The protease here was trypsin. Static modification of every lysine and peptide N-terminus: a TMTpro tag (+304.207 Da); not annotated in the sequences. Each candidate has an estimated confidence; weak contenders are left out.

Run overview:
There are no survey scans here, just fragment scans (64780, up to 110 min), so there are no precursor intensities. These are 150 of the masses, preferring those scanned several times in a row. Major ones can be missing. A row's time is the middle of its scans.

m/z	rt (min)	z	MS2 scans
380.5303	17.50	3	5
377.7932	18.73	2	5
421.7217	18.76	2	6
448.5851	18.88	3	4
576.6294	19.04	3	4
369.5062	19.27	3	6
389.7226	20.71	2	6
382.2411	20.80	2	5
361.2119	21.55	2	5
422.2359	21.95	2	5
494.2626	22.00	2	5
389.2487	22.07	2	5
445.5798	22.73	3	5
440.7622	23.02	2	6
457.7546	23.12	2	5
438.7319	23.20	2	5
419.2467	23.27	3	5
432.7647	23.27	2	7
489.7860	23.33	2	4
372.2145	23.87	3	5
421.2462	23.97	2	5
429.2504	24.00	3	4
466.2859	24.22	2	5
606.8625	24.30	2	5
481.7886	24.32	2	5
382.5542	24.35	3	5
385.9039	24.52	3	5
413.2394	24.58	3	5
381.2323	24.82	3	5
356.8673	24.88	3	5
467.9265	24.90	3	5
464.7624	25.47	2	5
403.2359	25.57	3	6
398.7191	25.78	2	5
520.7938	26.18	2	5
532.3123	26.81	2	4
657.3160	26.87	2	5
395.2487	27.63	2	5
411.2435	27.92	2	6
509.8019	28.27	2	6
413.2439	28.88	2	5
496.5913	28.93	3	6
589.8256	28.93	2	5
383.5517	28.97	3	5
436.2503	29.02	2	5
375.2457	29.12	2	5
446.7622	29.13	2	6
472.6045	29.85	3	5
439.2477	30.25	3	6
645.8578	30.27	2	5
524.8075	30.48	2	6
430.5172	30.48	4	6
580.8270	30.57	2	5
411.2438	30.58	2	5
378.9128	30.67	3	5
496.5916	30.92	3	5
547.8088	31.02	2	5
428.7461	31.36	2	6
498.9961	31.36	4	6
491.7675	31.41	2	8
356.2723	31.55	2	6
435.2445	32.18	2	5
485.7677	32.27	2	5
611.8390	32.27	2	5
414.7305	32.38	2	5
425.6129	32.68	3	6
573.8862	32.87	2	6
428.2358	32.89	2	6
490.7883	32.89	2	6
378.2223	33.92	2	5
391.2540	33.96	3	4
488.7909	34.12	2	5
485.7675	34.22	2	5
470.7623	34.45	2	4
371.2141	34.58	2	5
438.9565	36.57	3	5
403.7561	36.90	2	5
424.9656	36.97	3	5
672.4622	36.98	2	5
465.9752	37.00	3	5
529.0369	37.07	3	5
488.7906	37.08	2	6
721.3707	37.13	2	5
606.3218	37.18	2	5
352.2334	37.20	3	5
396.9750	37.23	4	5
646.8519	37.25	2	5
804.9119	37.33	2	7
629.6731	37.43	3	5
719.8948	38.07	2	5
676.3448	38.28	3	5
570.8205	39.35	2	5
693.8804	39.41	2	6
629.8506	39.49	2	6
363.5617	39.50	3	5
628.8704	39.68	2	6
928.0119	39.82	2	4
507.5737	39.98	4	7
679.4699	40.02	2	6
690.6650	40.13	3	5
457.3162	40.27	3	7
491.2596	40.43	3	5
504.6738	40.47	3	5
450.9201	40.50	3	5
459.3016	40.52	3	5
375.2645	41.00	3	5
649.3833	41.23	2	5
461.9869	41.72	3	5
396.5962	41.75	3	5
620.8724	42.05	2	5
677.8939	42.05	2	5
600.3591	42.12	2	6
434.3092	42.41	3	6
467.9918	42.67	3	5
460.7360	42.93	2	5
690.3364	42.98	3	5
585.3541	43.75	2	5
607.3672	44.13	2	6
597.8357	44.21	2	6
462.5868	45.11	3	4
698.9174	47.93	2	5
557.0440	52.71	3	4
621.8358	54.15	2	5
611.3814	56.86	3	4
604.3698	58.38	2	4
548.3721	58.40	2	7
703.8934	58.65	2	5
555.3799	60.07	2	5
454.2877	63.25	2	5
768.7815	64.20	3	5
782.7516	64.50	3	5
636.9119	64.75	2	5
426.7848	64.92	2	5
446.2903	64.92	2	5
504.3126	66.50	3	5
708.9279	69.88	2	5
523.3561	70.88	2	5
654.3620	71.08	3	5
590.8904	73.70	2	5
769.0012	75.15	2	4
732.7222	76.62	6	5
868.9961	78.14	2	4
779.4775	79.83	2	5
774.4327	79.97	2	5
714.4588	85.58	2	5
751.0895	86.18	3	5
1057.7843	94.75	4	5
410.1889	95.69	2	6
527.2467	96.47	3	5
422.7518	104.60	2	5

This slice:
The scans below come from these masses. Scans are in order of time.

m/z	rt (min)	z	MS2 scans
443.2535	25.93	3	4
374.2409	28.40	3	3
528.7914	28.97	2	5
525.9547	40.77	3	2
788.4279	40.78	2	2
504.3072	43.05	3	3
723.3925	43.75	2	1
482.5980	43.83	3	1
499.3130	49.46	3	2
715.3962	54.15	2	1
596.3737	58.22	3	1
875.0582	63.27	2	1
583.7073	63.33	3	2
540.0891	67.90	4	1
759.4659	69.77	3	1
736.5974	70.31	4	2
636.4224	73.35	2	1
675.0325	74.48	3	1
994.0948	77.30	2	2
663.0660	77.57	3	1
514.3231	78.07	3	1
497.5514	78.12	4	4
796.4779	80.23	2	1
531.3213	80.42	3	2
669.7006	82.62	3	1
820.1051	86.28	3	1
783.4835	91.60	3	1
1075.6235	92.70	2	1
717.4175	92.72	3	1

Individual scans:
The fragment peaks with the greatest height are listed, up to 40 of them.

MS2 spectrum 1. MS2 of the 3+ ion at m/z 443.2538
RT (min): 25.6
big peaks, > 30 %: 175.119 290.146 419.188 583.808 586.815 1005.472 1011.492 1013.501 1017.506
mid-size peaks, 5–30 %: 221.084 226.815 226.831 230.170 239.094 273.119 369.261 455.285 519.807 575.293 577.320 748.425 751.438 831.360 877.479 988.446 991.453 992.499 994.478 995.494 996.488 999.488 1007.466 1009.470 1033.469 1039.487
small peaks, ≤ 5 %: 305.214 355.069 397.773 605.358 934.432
Best match: none found

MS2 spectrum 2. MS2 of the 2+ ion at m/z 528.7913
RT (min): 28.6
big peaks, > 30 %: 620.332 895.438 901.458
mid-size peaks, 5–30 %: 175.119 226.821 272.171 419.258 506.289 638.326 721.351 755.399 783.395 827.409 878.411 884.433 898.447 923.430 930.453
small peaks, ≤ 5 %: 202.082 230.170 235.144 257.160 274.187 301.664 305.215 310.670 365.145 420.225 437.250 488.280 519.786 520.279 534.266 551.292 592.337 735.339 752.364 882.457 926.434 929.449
Best match: no reliable match

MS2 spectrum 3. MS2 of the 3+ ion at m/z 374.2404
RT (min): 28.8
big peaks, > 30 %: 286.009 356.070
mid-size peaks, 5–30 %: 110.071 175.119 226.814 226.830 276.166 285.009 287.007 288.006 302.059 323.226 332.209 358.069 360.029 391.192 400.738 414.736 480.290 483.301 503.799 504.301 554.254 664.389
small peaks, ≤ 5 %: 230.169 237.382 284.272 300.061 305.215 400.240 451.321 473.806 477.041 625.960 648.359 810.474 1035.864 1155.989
Best match: unknown

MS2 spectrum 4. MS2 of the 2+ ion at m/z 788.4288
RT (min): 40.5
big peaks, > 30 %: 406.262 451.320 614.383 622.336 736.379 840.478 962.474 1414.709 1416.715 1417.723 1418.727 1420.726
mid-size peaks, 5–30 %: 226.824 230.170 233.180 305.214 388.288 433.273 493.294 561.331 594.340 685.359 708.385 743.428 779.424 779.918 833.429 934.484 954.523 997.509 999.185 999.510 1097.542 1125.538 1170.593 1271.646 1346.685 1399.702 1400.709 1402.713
Best match: TSENPEYK (prob. 0.99)
Identified fragments: y1 (451.320), y2 (614.383), y3 (743.428), y4 (840.478), y5 (954.523), y7 (1170.593), b1 (406.262), b2 (493.294), b3 (622.336), b4 (736.379), b5 (833.429), b6 (962.474), b7 (1125.538), a3 (594.340), a4 (708.385), a6 (934.484), a7 (1097.542), parent-H2O²⁺ (779.424), parent-NH3²⁺ (779.918), intact tag (305.214)

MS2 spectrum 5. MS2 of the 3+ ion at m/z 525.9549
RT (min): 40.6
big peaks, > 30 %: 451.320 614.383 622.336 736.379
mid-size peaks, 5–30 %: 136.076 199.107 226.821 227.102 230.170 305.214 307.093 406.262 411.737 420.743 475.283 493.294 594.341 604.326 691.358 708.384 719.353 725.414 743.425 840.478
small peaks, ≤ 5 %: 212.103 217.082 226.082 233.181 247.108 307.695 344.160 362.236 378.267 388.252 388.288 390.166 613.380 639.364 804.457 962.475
The same neutral mass as scan 4, at another charge and at about the same time. Shared peaks include scan 4's b2, b3, b4, b6, y1, y2, y3 and y4.
Best match: TSENPEYK (prob. 0.99)
Identified fragments: y1 (451.320), y2 (614.383), y2²⁺ (307.695), y3 (743.425), y4 (840.478), y4²⁺ (420.743), b1 (406.262), b2 (493.294), b3 (622.336), b4 (736.379), b6 (962.475), y3-H2O (725.414), y4-H2O²⁺ (411.737), b2-H2O (475.283), b3-H2O (604.326), b4-NH3 (719.353), a1 (378.267), a3 (594.341), a4 (708.384), int(PE-CO) (199.107), int(NP) (212.103), int(SE) (217.082), int(PE) (227.102), int(PEY) (390.166), imm(Y) (136.076), intact tag (305.214)

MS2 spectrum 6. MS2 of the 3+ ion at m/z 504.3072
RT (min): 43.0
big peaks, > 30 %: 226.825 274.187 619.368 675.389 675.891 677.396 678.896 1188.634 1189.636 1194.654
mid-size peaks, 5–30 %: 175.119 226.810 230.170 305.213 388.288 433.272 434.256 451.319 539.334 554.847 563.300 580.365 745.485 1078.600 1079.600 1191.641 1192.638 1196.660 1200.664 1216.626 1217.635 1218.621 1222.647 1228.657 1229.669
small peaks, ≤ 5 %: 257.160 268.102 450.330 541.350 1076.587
Best match: EEIKEVR (prob. 0.95)
Identified fragments: y1 (175.119), y2 (274.187), y6²⁺ (539.334), b1 (434.256), b2 (563.300), b4²⁺ (554.847), b5²⁺ (619.368), y2-NH3 (257.160), intact tag (305.213)

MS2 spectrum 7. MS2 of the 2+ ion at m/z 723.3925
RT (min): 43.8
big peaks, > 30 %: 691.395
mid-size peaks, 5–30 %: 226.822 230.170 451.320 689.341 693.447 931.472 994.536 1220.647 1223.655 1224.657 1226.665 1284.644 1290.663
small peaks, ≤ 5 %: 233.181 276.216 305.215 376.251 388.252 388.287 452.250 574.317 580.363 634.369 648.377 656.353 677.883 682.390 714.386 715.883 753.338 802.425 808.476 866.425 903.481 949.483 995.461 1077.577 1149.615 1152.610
Best match: M[Oxidation]GEDLEK (prob. 0.90)
Identified fragments: y1 (451.320), y2 (580.363), y3 (693.447), y4 (808.476), y6 (994.536), b1 (452.250), b4 (753.338), b5 (866.425), b6 (995.461), b3-CH4SO (574.317), b4-CH4SO (689.341), b5-CH4SO (802.425), b6-CH4SO (931.472), parent-CH4SO²⁺ (691.395), parent-H2O²⁺ (714.386), intact tag (305.215)

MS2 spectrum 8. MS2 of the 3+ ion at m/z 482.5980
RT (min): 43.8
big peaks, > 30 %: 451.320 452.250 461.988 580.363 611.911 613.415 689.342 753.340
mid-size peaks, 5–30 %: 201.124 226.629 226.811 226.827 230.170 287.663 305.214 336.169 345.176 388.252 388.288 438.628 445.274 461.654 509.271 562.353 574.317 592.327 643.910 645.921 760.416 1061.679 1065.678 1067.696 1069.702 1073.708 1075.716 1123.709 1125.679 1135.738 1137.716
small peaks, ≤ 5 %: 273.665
The same neutral mass as scan 7, in a different charge state and at about the same time. Recurring here: that scan's b1, b4, y1 and y2.
Best match: M[Oxidation]GEDLEK (prob. 0.99)
Identified fragments: y1 (451.320), y2 (580.363), b1 (452.250), b2 (509.271), b4 (753.340), y2-H2O (562.353), b2-CH4SO (445.274), b3-CH4SO (574.317), b4-CH4SO (689.342), intact tag (305.214)

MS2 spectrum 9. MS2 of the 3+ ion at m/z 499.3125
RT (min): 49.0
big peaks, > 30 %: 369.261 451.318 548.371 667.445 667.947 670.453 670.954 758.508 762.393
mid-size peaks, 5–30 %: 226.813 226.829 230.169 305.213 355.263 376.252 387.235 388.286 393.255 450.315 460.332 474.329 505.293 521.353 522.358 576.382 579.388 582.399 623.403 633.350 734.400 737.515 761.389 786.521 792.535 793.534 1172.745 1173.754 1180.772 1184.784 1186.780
Best match: unknown

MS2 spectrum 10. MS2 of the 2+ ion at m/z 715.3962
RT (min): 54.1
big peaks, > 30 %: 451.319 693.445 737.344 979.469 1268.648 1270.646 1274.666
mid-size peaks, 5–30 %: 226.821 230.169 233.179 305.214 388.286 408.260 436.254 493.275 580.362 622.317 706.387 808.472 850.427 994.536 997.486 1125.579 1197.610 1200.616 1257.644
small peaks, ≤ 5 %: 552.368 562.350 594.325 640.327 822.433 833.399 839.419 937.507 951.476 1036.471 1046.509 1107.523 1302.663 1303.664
Against scan 7, the neutral mass is about 15.99 Da lighter. Shared peaks include scan 7's y1, y2, y3, y4 and y6. Moved by the same mass: that scan's b1 to 436.254, b4 to 737.344, b5 to 850.427, b6 to 979.469.
Best match: MGEDLEK (prob. 0.99)
Identified fragments: y1 (451.319), y2 (580.362), y3 (693.445), y4 (808.472), y5 (937.507), y6 (994.536), b1 (436.254), b2 (493.275), b3 (622.317), b4 (737.344), b5 (850.427), b6 (979.469), y2-H2O (562.350), a1 (408.260), a3 (594.325), a5 (822.433), a6 (951.476), parent-H2O²⁺ (706.387), intact tag (305.214)

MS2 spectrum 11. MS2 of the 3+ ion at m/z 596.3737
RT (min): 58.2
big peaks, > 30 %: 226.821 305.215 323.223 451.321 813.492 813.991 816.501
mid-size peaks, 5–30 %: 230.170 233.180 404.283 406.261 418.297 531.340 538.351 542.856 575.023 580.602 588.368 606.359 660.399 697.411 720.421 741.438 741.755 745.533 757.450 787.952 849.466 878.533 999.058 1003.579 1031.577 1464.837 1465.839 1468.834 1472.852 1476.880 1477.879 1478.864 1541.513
Best match: no reliable match

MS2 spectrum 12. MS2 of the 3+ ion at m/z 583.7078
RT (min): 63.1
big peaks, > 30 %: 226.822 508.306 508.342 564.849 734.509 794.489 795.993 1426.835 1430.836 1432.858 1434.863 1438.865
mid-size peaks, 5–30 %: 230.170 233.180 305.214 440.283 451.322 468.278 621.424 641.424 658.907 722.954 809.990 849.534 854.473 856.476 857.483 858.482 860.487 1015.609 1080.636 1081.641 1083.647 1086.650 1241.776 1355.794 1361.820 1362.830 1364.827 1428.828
Best match: YKDLIGK (prob. 0.85); else YKDILGK (prob. 0.10)
Identified fragments, assuming the first: y1 (451.322), y2 (508.342), y3 (621.424), y4 (734.509), y5 (849.534), y6²⁺ (641.424), b1 (468.278), b3 (1015.609), b3²⁺ (508.306), b4²⁺ (564.849), b5 (1241.776), a1 (440.283), intact tag (305.214)

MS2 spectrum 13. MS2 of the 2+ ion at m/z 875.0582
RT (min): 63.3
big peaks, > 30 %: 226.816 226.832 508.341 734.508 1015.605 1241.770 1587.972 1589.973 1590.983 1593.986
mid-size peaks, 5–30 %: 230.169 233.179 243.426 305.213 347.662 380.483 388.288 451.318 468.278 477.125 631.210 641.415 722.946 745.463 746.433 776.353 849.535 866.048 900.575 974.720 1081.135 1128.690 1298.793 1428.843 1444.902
Same neutral mass as scan 12, at another charge and at about the same time. Shared peaks include that scan's b1, b3, b5, y1, y2, y4, y5 and y6²⁺.
Best match: YKDLIGK (prob. 0.85); else YKDILGK (prob. 0.10)
Identified fragments, assuming the first: y1 (451.318), y2 (508.341), y4 (734.508), y5 (849.535), y6²⁺ (641.415), b1 (468.278), b2 (900.575), b3 (1015.605), b4 (1128.690), b5 (1241.770), b6 (1298.793), parent-H2O²⁺ (866.048), intact tag (305.213)

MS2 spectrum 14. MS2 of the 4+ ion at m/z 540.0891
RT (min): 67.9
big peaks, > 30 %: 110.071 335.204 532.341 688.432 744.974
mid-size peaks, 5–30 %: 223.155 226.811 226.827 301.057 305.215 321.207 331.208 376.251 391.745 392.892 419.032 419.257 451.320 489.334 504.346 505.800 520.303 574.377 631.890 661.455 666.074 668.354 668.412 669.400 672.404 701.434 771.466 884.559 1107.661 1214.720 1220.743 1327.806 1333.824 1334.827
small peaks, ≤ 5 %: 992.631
Best match: GGIHIIDLQKTVVR (prob. 0.90)
Identified fragments: y7²⁺ (574.377), y8²⁺ (631.890), y9²⁺ (688.432), y10²⁺ (744.974), b2 (419.257), b3 (532.341), b4 (669.400), b4²⁺ (335.204), b5²⁺ (391.745), b7²⁺ (505.800), a3 (504.346), imm(H) (110.071), intact tag (305.215)

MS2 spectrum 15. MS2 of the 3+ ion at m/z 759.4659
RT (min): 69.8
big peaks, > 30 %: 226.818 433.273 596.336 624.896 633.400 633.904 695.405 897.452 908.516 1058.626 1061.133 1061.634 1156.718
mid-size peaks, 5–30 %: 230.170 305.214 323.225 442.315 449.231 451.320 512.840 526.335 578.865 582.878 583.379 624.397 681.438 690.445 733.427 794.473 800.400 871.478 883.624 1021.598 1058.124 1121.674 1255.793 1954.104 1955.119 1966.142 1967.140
Best match: QYVVNLVSADKK (prob. 0.99)
Identified fragments: y1 (451.320), y2 (883.624), y2²⁺ (442.315), y5 (1156.718), y5²⁺ (578.865), y6 (1255.793), b1 (433.273), b2 (596.336), b3 (695.405), b4 (794.473), b5 (908.516), b6 (1021.598), intact tag (305.214)

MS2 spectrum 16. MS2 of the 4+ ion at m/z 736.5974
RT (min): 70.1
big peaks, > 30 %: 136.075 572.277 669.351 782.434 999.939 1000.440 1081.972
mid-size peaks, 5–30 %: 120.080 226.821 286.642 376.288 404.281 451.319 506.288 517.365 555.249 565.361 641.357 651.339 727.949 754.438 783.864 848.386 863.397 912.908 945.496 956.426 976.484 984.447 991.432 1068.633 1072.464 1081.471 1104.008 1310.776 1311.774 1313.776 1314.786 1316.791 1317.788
Best match: GGSYIYSSEEGFRDDIGSFPNGER (prob. 0.90)
Identified fragments: y5 (572.277), y5²⁺ (286.642), y8 (863.397), y9 (976.484), y14²⁺ (783.864), y15²⁺ (848.386), y16²⁺ (912.908), y17²⁺ (956.426), y18²⁺ (999.939), y19²⁺ (1081.471), b3 (506.288), b4 (669.351), b5 (782.434), b6 (945.496), b15²⁺ (984.447), y5-NH3 (555.249), y18-NH3²⁺ (991.432), y19-H2O²⁺ (1072.464), b4-H2O (651.339), b18-H2O²⁺ (1104.008), a4 (641.357), a5 (754.438), imm(F) (120.080), imm(Y) (136.075), y18²⁺+i (1000.440), y19²⁺+i (1081.972)

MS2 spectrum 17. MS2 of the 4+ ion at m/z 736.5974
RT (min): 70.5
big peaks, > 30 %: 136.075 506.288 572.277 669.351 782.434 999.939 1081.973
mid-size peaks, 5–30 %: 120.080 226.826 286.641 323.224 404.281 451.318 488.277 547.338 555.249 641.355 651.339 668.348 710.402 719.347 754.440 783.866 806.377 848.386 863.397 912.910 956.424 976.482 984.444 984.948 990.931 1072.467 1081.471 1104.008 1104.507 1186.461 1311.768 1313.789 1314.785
Same precursor as scan 16 and at about the same time. Recurring here: that scan's y8, y9, y14²⁺, y15²⁺, y16²⁺, y17²⁺, y18²⁺ and y19²⁺.
Best match: GGSYIYSSEEGFRDDIGSFPNGER (prob. 0.99)
Identified fragments: y5 (572.277), y5²⁺ (286.641), y6 (719.347), y7 (806.377), y8 (863.397), y9 (976.482), y14²⁺ (783.866), y15²⁺ (848.386), y16²⁺ (912.910), y17²⁺ (956.424), y18²⁺ (999.939), y19²⁺ (1081.471), b3 (506.288), b4 (669.351), b5 (782.434), b15²⁺ (984.444), y5-NH3 (555.249), y18-H2O²⁺ (990.931), y19-H2O²⁺ (1072.467), b3-H2O (488.277), b4-H2O (651.339), b18-H2O²⁺ (1104.008), b18-NH3²⁺ (1104.507), a4 (641.355), a5 (754.440), imm(F) (120.080), imm(Y) (136.075), b15²⁺+i (984.948), y19²⁺+i (1081.973)

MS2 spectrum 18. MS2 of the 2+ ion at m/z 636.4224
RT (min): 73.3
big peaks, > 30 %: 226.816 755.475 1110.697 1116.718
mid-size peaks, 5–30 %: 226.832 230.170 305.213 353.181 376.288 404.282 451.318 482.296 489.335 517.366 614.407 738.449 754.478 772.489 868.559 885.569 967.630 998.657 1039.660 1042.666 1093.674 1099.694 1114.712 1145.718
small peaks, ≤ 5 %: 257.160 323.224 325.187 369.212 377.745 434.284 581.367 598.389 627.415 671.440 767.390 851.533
Best match: VLPGTIIVR (prob. 0.99)
Identified fragments: y7 (755.475), y8 (868.559), b1 (404.282), b2 (517.366), b4 (671.440), b5 (772.489), b6 (885.569), b7 (998.657), y2-NH3 (257.160), y7-NH3 (738.449), y8-NH3 (851.533), b5-H2O (754.478), a1 (376.288), parent-H2O²⁺ (627.415), int(LPGT) (369.212), int(PGTII) (482.296), int(PGTIIV) (581.367), intact tag (305.213)

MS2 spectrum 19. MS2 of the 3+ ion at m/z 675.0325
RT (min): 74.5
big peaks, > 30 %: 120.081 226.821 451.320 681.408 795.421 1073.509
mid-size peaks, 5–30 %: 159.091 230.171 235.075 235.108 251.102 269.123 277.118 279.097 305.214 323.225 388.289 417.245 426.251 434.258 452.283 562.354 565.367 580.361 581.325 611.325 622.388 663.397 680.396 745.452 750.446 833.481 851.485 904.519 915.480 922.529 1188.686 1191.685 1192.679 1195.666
Best match: FLGQTAWSM[Oxidation]TEK (prob. 0.99)
Identified fragments: y1 (451.320), y2 (580.361), y3 (681.408), y5 (915.480), b1 (452.283), b2 (565.367), b3 (622.388), b4 (750.446), b5 (851.485), b6 (922.529), y2-H2O (562.354), y3-H2O (663.397), b5-H2O (833.481), b6-H2O (904.519), int(SM[Oxidation]) (235.075), imm(F) (120.081), imm(W) (159.091), intact tag (305.214)

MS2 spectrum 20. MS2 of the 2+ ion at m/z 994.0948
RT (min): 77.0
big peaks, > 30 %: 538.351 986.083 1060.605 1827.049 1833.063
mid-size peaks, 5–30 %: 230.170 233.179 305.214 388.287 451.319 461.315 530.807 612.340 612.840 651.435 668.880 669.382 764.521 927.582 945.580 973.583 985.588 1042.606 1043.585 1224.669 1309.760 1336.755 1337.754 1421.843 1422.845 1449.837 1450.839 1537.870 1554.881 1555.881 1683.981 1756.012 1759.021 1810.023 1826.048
Best match: RAQSVVDYLISK (prob. 0.99)
Identified fragments: y1 (451.319), y2 (538.351), y3 (651.435), y4 (764.521), y5 (927.582), y6 (1042.606), b1 (461.315), b6 (945.580), b7 (1060.605), b7²⁺ (530.807), b8²⁺ (612.340), b9 (1336.755), b9²⁺ (668.880), b10 (1449.837), y9-H2O (1309.760), b7-NH3 (1043.585), a10 (1421.843), parent-NH3²⁺ (985.588), intact tag (305.214), b8²⁺+i (612.840), b9²⁺+i (669.382), parent-NH3²⁺+i (986.083), b9+i (1337.754), a10+i (1422.845)

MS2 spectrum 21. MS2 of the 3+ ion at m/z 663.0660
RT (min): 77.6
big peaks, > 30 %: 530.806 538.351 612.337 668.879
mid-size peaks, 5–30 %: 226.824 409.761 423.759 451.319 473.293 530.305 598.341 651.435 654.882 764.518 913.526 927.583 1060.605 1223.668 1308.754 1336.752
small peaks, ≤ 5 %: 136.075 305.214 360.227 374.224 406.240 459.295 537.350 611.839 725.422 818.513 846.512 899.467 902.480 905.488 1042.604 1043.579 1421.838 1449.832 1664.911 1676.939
Same neutral mass as scan 20, in a different charge state. Recurring here: that scan's b9²⁺, b10, y1, y2, y3, y4, y5 and y6.
Best match: RAQSVVDYLISK (prob. 0.99)
Identified fragments: y1 (451.319), y2 (538.351), y3 (651.435), y4 (764.518), y5 (927.583), y6 (1042.604), b4²⁺ (374.224), b5 (846.512), b5²⁺ (423.759), b6²⁺ (473.293), b7 (1060.605), b7²⁺ (530.806), b8 (1223.668), b8²⁺ (612.337), b9 (1336.752), b9²⁺ (668.879), b10 (1449.832), b10²⁺ (725.422), b7-NH3 (1043.579), a5 (818.513), a9 (1308.754), a10 (1421.838), imm(Y) (136.075), intact tag (305.214)

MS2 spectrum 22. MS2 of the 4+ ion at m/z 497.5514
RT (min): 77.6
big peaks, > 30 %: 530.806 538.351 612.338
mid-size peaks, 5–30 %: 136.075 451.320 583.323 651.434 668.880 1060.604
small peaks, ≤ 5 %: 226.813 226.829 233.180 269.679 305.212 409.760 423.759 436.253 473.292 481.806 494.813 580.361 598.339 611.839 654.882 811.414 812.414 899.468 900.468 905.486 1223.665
Same neutral mass as scan 21, in a different charge state and at about the same time. Shared peaks include that scan's b7, b7²⁺, b8, b8²⁺, b9²⁺, y1, y2 and y3.
Best match: RAQSVVDYLISK (prob. 0.99)
Identified fragments: y1 (451.320), y2 (538.351), y2²⁺ (269.679), y3 (651.434), b5²⁺ (423.759), b6²⁺ (473.292), b7 (1060.604), b7²⁺ (530.806), b8 (1223.665), b8²⁺ (612.338), b9²⁺ (668.880), imm(Y) (136.075), intact tag (305.212)

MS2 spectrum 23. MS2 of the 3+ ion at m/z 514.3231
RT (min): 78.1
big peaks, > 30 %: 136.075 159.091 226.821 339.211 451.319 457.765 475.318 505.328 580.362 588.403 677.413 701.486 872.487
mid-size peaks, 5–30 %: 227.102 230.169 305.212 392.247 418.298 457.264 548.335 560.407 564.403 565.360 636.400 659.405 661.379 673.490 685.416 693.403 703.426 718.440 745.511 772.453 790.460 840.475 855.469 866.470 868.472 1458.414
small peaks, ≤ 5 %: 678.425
Best match: LGILYPEK (prob. 0.99)
Identified fragments: y1 (451.319), y2 (580.362), y3 (677.413), y3²⁺ (339.211), y4 (840.475), b1 (418.298), b2 (475.318), b3 (588.403), b4 (701.486), y3-H2O (659.405), a3 (560.407), a4 (673.490), int(PE) (227.102), imm(Y) (136.075), intact tag (305.212)

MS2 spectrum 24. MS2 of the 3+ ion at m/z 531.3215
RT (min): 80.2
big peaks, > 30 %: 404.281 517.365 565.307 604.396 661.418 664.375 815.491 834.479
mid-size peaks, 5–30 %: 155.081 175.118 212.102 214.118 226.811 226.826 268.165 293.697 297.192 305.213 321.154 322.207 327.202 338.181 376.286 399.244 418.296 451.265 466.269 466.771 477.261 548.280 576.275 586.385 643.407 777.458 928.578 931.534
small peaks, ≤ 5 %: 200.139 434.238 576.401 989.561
Best match: VLSGPGLVNLYR (prob. 0.99)
Identified fragments: y1 (175.118), y2 (338.181), y3 (451.265), y4 (565.307), y5 (664.375), y6 (777.458), y7 (834.479), y8 (931.534), y8²⁺ (466.269), b1 (404.281), b2 (517.365), b3 (604.396), b4 (661.418), b6 (815.491), b7 (928.578), y2-NH3 (321.154), y3-NH3 (434.238), y4-NH3 (548.280), b3-H2O (586.385), b4-H2O (643.407), a1 (376.286), a3 (576.401), int(GP) (155.081), int(GPG) (212.102), int(VN) (214.118), int(PGL) (268.165), int(LVN) (327.202), intact tag (305.213)

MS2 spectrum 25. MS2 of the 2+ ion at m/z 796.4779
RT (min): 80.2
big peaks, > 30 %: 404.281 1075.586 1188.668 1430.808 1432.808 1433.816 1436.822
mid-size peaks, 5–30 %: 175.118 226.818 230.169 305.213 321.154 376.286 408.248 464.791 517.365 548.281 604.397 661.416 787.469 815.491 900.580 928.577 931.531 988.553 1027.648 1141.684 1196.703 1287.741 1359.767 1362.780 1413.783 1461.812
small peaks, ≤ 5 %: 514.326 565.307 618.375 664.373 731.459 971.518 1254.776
The same neutral mass as scan 24, at another charge and at about the same time. Shared peaks include that scan's b3, b4, b6, b7, y1, y4, y5 and y8.
Best match: VLSGPGLVNLYR (prob. 0.99)
Identified fragments: y1 (175.118), y4 (565.307), y5 (664.373), y8 (931.531), y9 (988.553), y10 (1075.586), y11 (1188.668), b1 (404.281), b2 (517.365), b3 (604.397), b4 (661.416), b6 (815.491), b7 (928.577), b8 (1027.648), b9 (1141.684), b10 (1254.776), y2-NH3 (321.154), y4-NH3 (548.281), y9-NH3 (971.518), a1 (376.286), a7 (900.580), parent-H2O²⁺ (787.469), intact tag (305.213)

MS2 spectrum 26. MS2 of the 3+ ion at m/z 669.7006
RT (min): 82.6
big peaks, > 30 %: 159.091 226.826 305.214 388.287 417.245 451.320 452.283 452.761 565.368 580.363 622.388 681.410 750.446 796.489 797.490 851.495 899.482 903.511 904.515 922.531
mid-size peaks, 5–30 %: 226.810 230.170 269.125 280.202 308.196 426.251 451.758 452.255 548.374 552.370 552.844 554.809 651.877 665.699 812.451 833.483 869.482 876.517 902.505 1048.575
Relative to scan 19, this peptide measures about 16.00 Da lighter. Recurring here: scan 19's b2, b3, b4, b5, b6, y1, y2 and y3. Moved by the same mass: that scan's y5 to 899.482.
Best match: FLGQTAWSMTEK (prob. 0.99)
Identified fragments: y1 (451.320), y2 (580.363), y3 (681.410), y4 (812.451), y5 (899.482), b1 (452.283), b2 (565.368), b3 (622.388), b4 (750.446), b5 (851.495), b6 (922.531), b5-H2O (833.483), b6-H2O (904.515), imm(W) (159.091), intact tag (305.214)

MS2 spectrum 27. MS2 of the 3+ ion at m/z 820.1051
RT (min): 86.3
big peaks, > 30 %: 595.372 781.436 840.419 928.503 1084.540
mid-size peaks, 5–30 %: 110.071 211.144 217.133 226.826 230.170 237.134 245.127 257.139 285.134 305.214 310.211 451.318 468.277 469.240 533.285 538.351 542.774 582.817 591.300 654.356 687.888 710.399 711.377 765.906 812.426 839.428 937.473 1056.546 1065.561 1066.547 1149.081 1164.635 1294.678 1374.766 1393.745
Best match: YWGEPFPIVHFADGSK (prob. 0.99)
Identified fragments: y1 (451.318), y2 (538.351), y3 (595.372), y4 (710.399), y5 (781.436), y6 (928.503), y7 (1065.561), y7²⁺ (533.285), y8 (1164.635), y8²⁺ (582.817), y10 (1374.766), y10²⁺ (687.888), b1 (468.277), b2 (654.356), b3 (711.377), b4 (840.419), b5 (937.473), b6 (1084.540), b8 (1294.678), b9 (1393.745), b10²⁺ (765.906), a4 (812.426), a6 (1056.546), int(PI) (211.144), int(PF-CO) (217.133), int(VH) (237.134), int(PF) (245.127), int(HF-CO) (257.139), int(HF) (285.134), int(PIV) (310.211), imm(H) (110.071), intact tag (305.214)

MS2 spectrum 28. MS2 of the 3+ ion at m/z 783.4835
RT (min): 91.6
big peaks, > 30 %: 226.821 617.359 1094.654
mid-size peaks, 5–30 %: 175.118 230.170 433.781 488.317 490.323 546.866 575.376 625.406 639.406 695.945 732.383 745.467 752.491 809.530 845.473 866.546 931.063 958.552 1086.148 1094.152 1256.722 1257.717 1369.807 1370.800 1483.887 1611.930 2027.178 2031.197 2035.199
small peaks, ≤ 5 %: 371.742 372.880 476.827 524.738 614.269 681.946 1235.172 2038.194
Best match: KELLGQLLLDEIVTR (prob. 0.99)
Identified fragments: y1 (175.118), y4 (488.317), y5 (617.359), y6 (732.383), y7 (845.473), y8 (958.552), y11 (1256.722), y12 (1369.807), y14 (1611.930), b2 (866.546), b2²⁺ (433.781), b3²⁺ (490.323), b4²⁺ (546.866), b5²⁺ (575.376), b6²⁺ (639.406), b7²⁺ (695.945), b8²⁺ (752.491), b11²⁺ (931.063), y11+i (1257.717)

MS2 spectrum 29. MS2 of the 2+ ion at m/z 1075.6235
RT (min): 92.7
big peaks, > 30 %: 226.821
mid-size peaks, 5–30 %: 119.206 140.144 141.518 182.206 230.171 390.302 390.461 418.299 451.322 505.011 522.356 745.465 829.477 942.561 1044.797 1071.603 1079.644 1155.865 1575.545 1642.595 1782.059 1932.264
Best match: LFYTLEPAFELAK (prob. 0.99)
Identified fragments: y1 (451.322), y2 (522.356), y7 (1079.644), b1 (418.299), b4 (829.477), b5 (942.561), b6 (1071.603), a1 (390.302)

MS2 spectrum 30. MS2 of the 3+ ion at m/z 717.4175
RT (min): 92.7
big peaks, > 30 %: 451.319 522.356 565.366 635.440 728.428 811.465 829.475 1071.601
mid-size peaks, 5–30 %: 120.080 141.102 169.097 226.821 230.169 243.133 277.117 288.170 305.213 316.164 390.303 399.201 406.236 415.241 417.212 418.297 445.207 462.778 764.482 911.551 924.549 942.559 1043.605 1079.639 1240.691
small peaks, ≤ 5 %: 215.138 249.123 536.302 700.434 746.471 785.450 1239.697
Same neutral mass as scan 29, at another charge and at about the same time. Recurring here: that scan's b1, b4, b5, b6, y1, y2 and y7.
Best match: LFYTLEPAFELAK (prob. 0.99)
Identified fragments: y1 (451.319), y2 (522.356), y3 (635.440), y4 (764.482), y5 (911.551), y7 (1079.639), b1 (418.297), b2 (565.366), b3 (728.428), b4 (829.475), b5 (942.559), b6 (1071.601), b8 (1239.697), y4-H2O (746.471), b4-H2O (811.465), b5-H2O (924.549), a1 (390.303), a3 (700.434), a6 (1043.605), int(PA-CO) (141.102), int(PA) (169.097), int(TL) (215.138), int(LE) (243.133), int(FE-CO) (249.123), int(FE) (277.117), int(PAF) (316.164), int(EPAF) (445.207), imm(F) (120.080), intact tag (305.213), b8+i (1240.691)

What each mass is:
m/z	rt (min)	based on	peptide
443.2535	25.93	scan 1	no label
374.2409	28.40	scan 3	no label
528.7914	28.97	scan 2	no label
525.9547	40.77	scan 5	TSENPEYK
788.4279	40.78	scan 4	TSENPEYK
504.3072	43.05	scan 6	EEIKEVR
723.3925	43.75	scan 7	M[Oxidation]GEDLEK
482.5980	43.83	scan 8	M[Oxidation]GEDLEK
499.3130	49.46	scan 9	no label
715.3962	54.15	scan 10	MGEDLEK
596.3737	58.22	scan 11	no label
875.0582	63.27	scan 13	YKDLIGK
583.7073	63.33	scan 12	YKDLIGK
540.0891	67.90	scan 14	GGIHIIDLQKTVVR
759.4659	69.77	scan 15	QYVVNLVSADKK
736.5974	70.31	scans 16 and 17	GGSYIYSSEEGFRDDIGSFPNGER
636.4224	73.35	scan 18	VLPGTIIVR
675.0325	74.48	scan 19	FLGQTAWSM[Oxidation]TEK
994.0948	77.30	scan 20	RAQSVVDYLISK
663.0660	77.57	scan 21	RAQSVVDYLISK
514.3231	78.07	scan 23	LGILYPEK
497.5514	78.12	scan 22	RAQSVVDYLISK
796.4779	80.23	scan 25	VLSGPGLVNLYR
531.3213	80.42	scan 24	VLSGPGLVNLYR
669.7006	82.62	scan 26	FLGQTAWSMTEK
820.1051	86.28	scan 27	YWGEPFPIVHFADGSK
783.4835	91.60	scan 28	KELLGQLLLDEIVTR
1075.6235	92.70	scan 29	LFYTLEPAFELAK
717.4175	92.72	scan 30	LFYTLEPAFELAK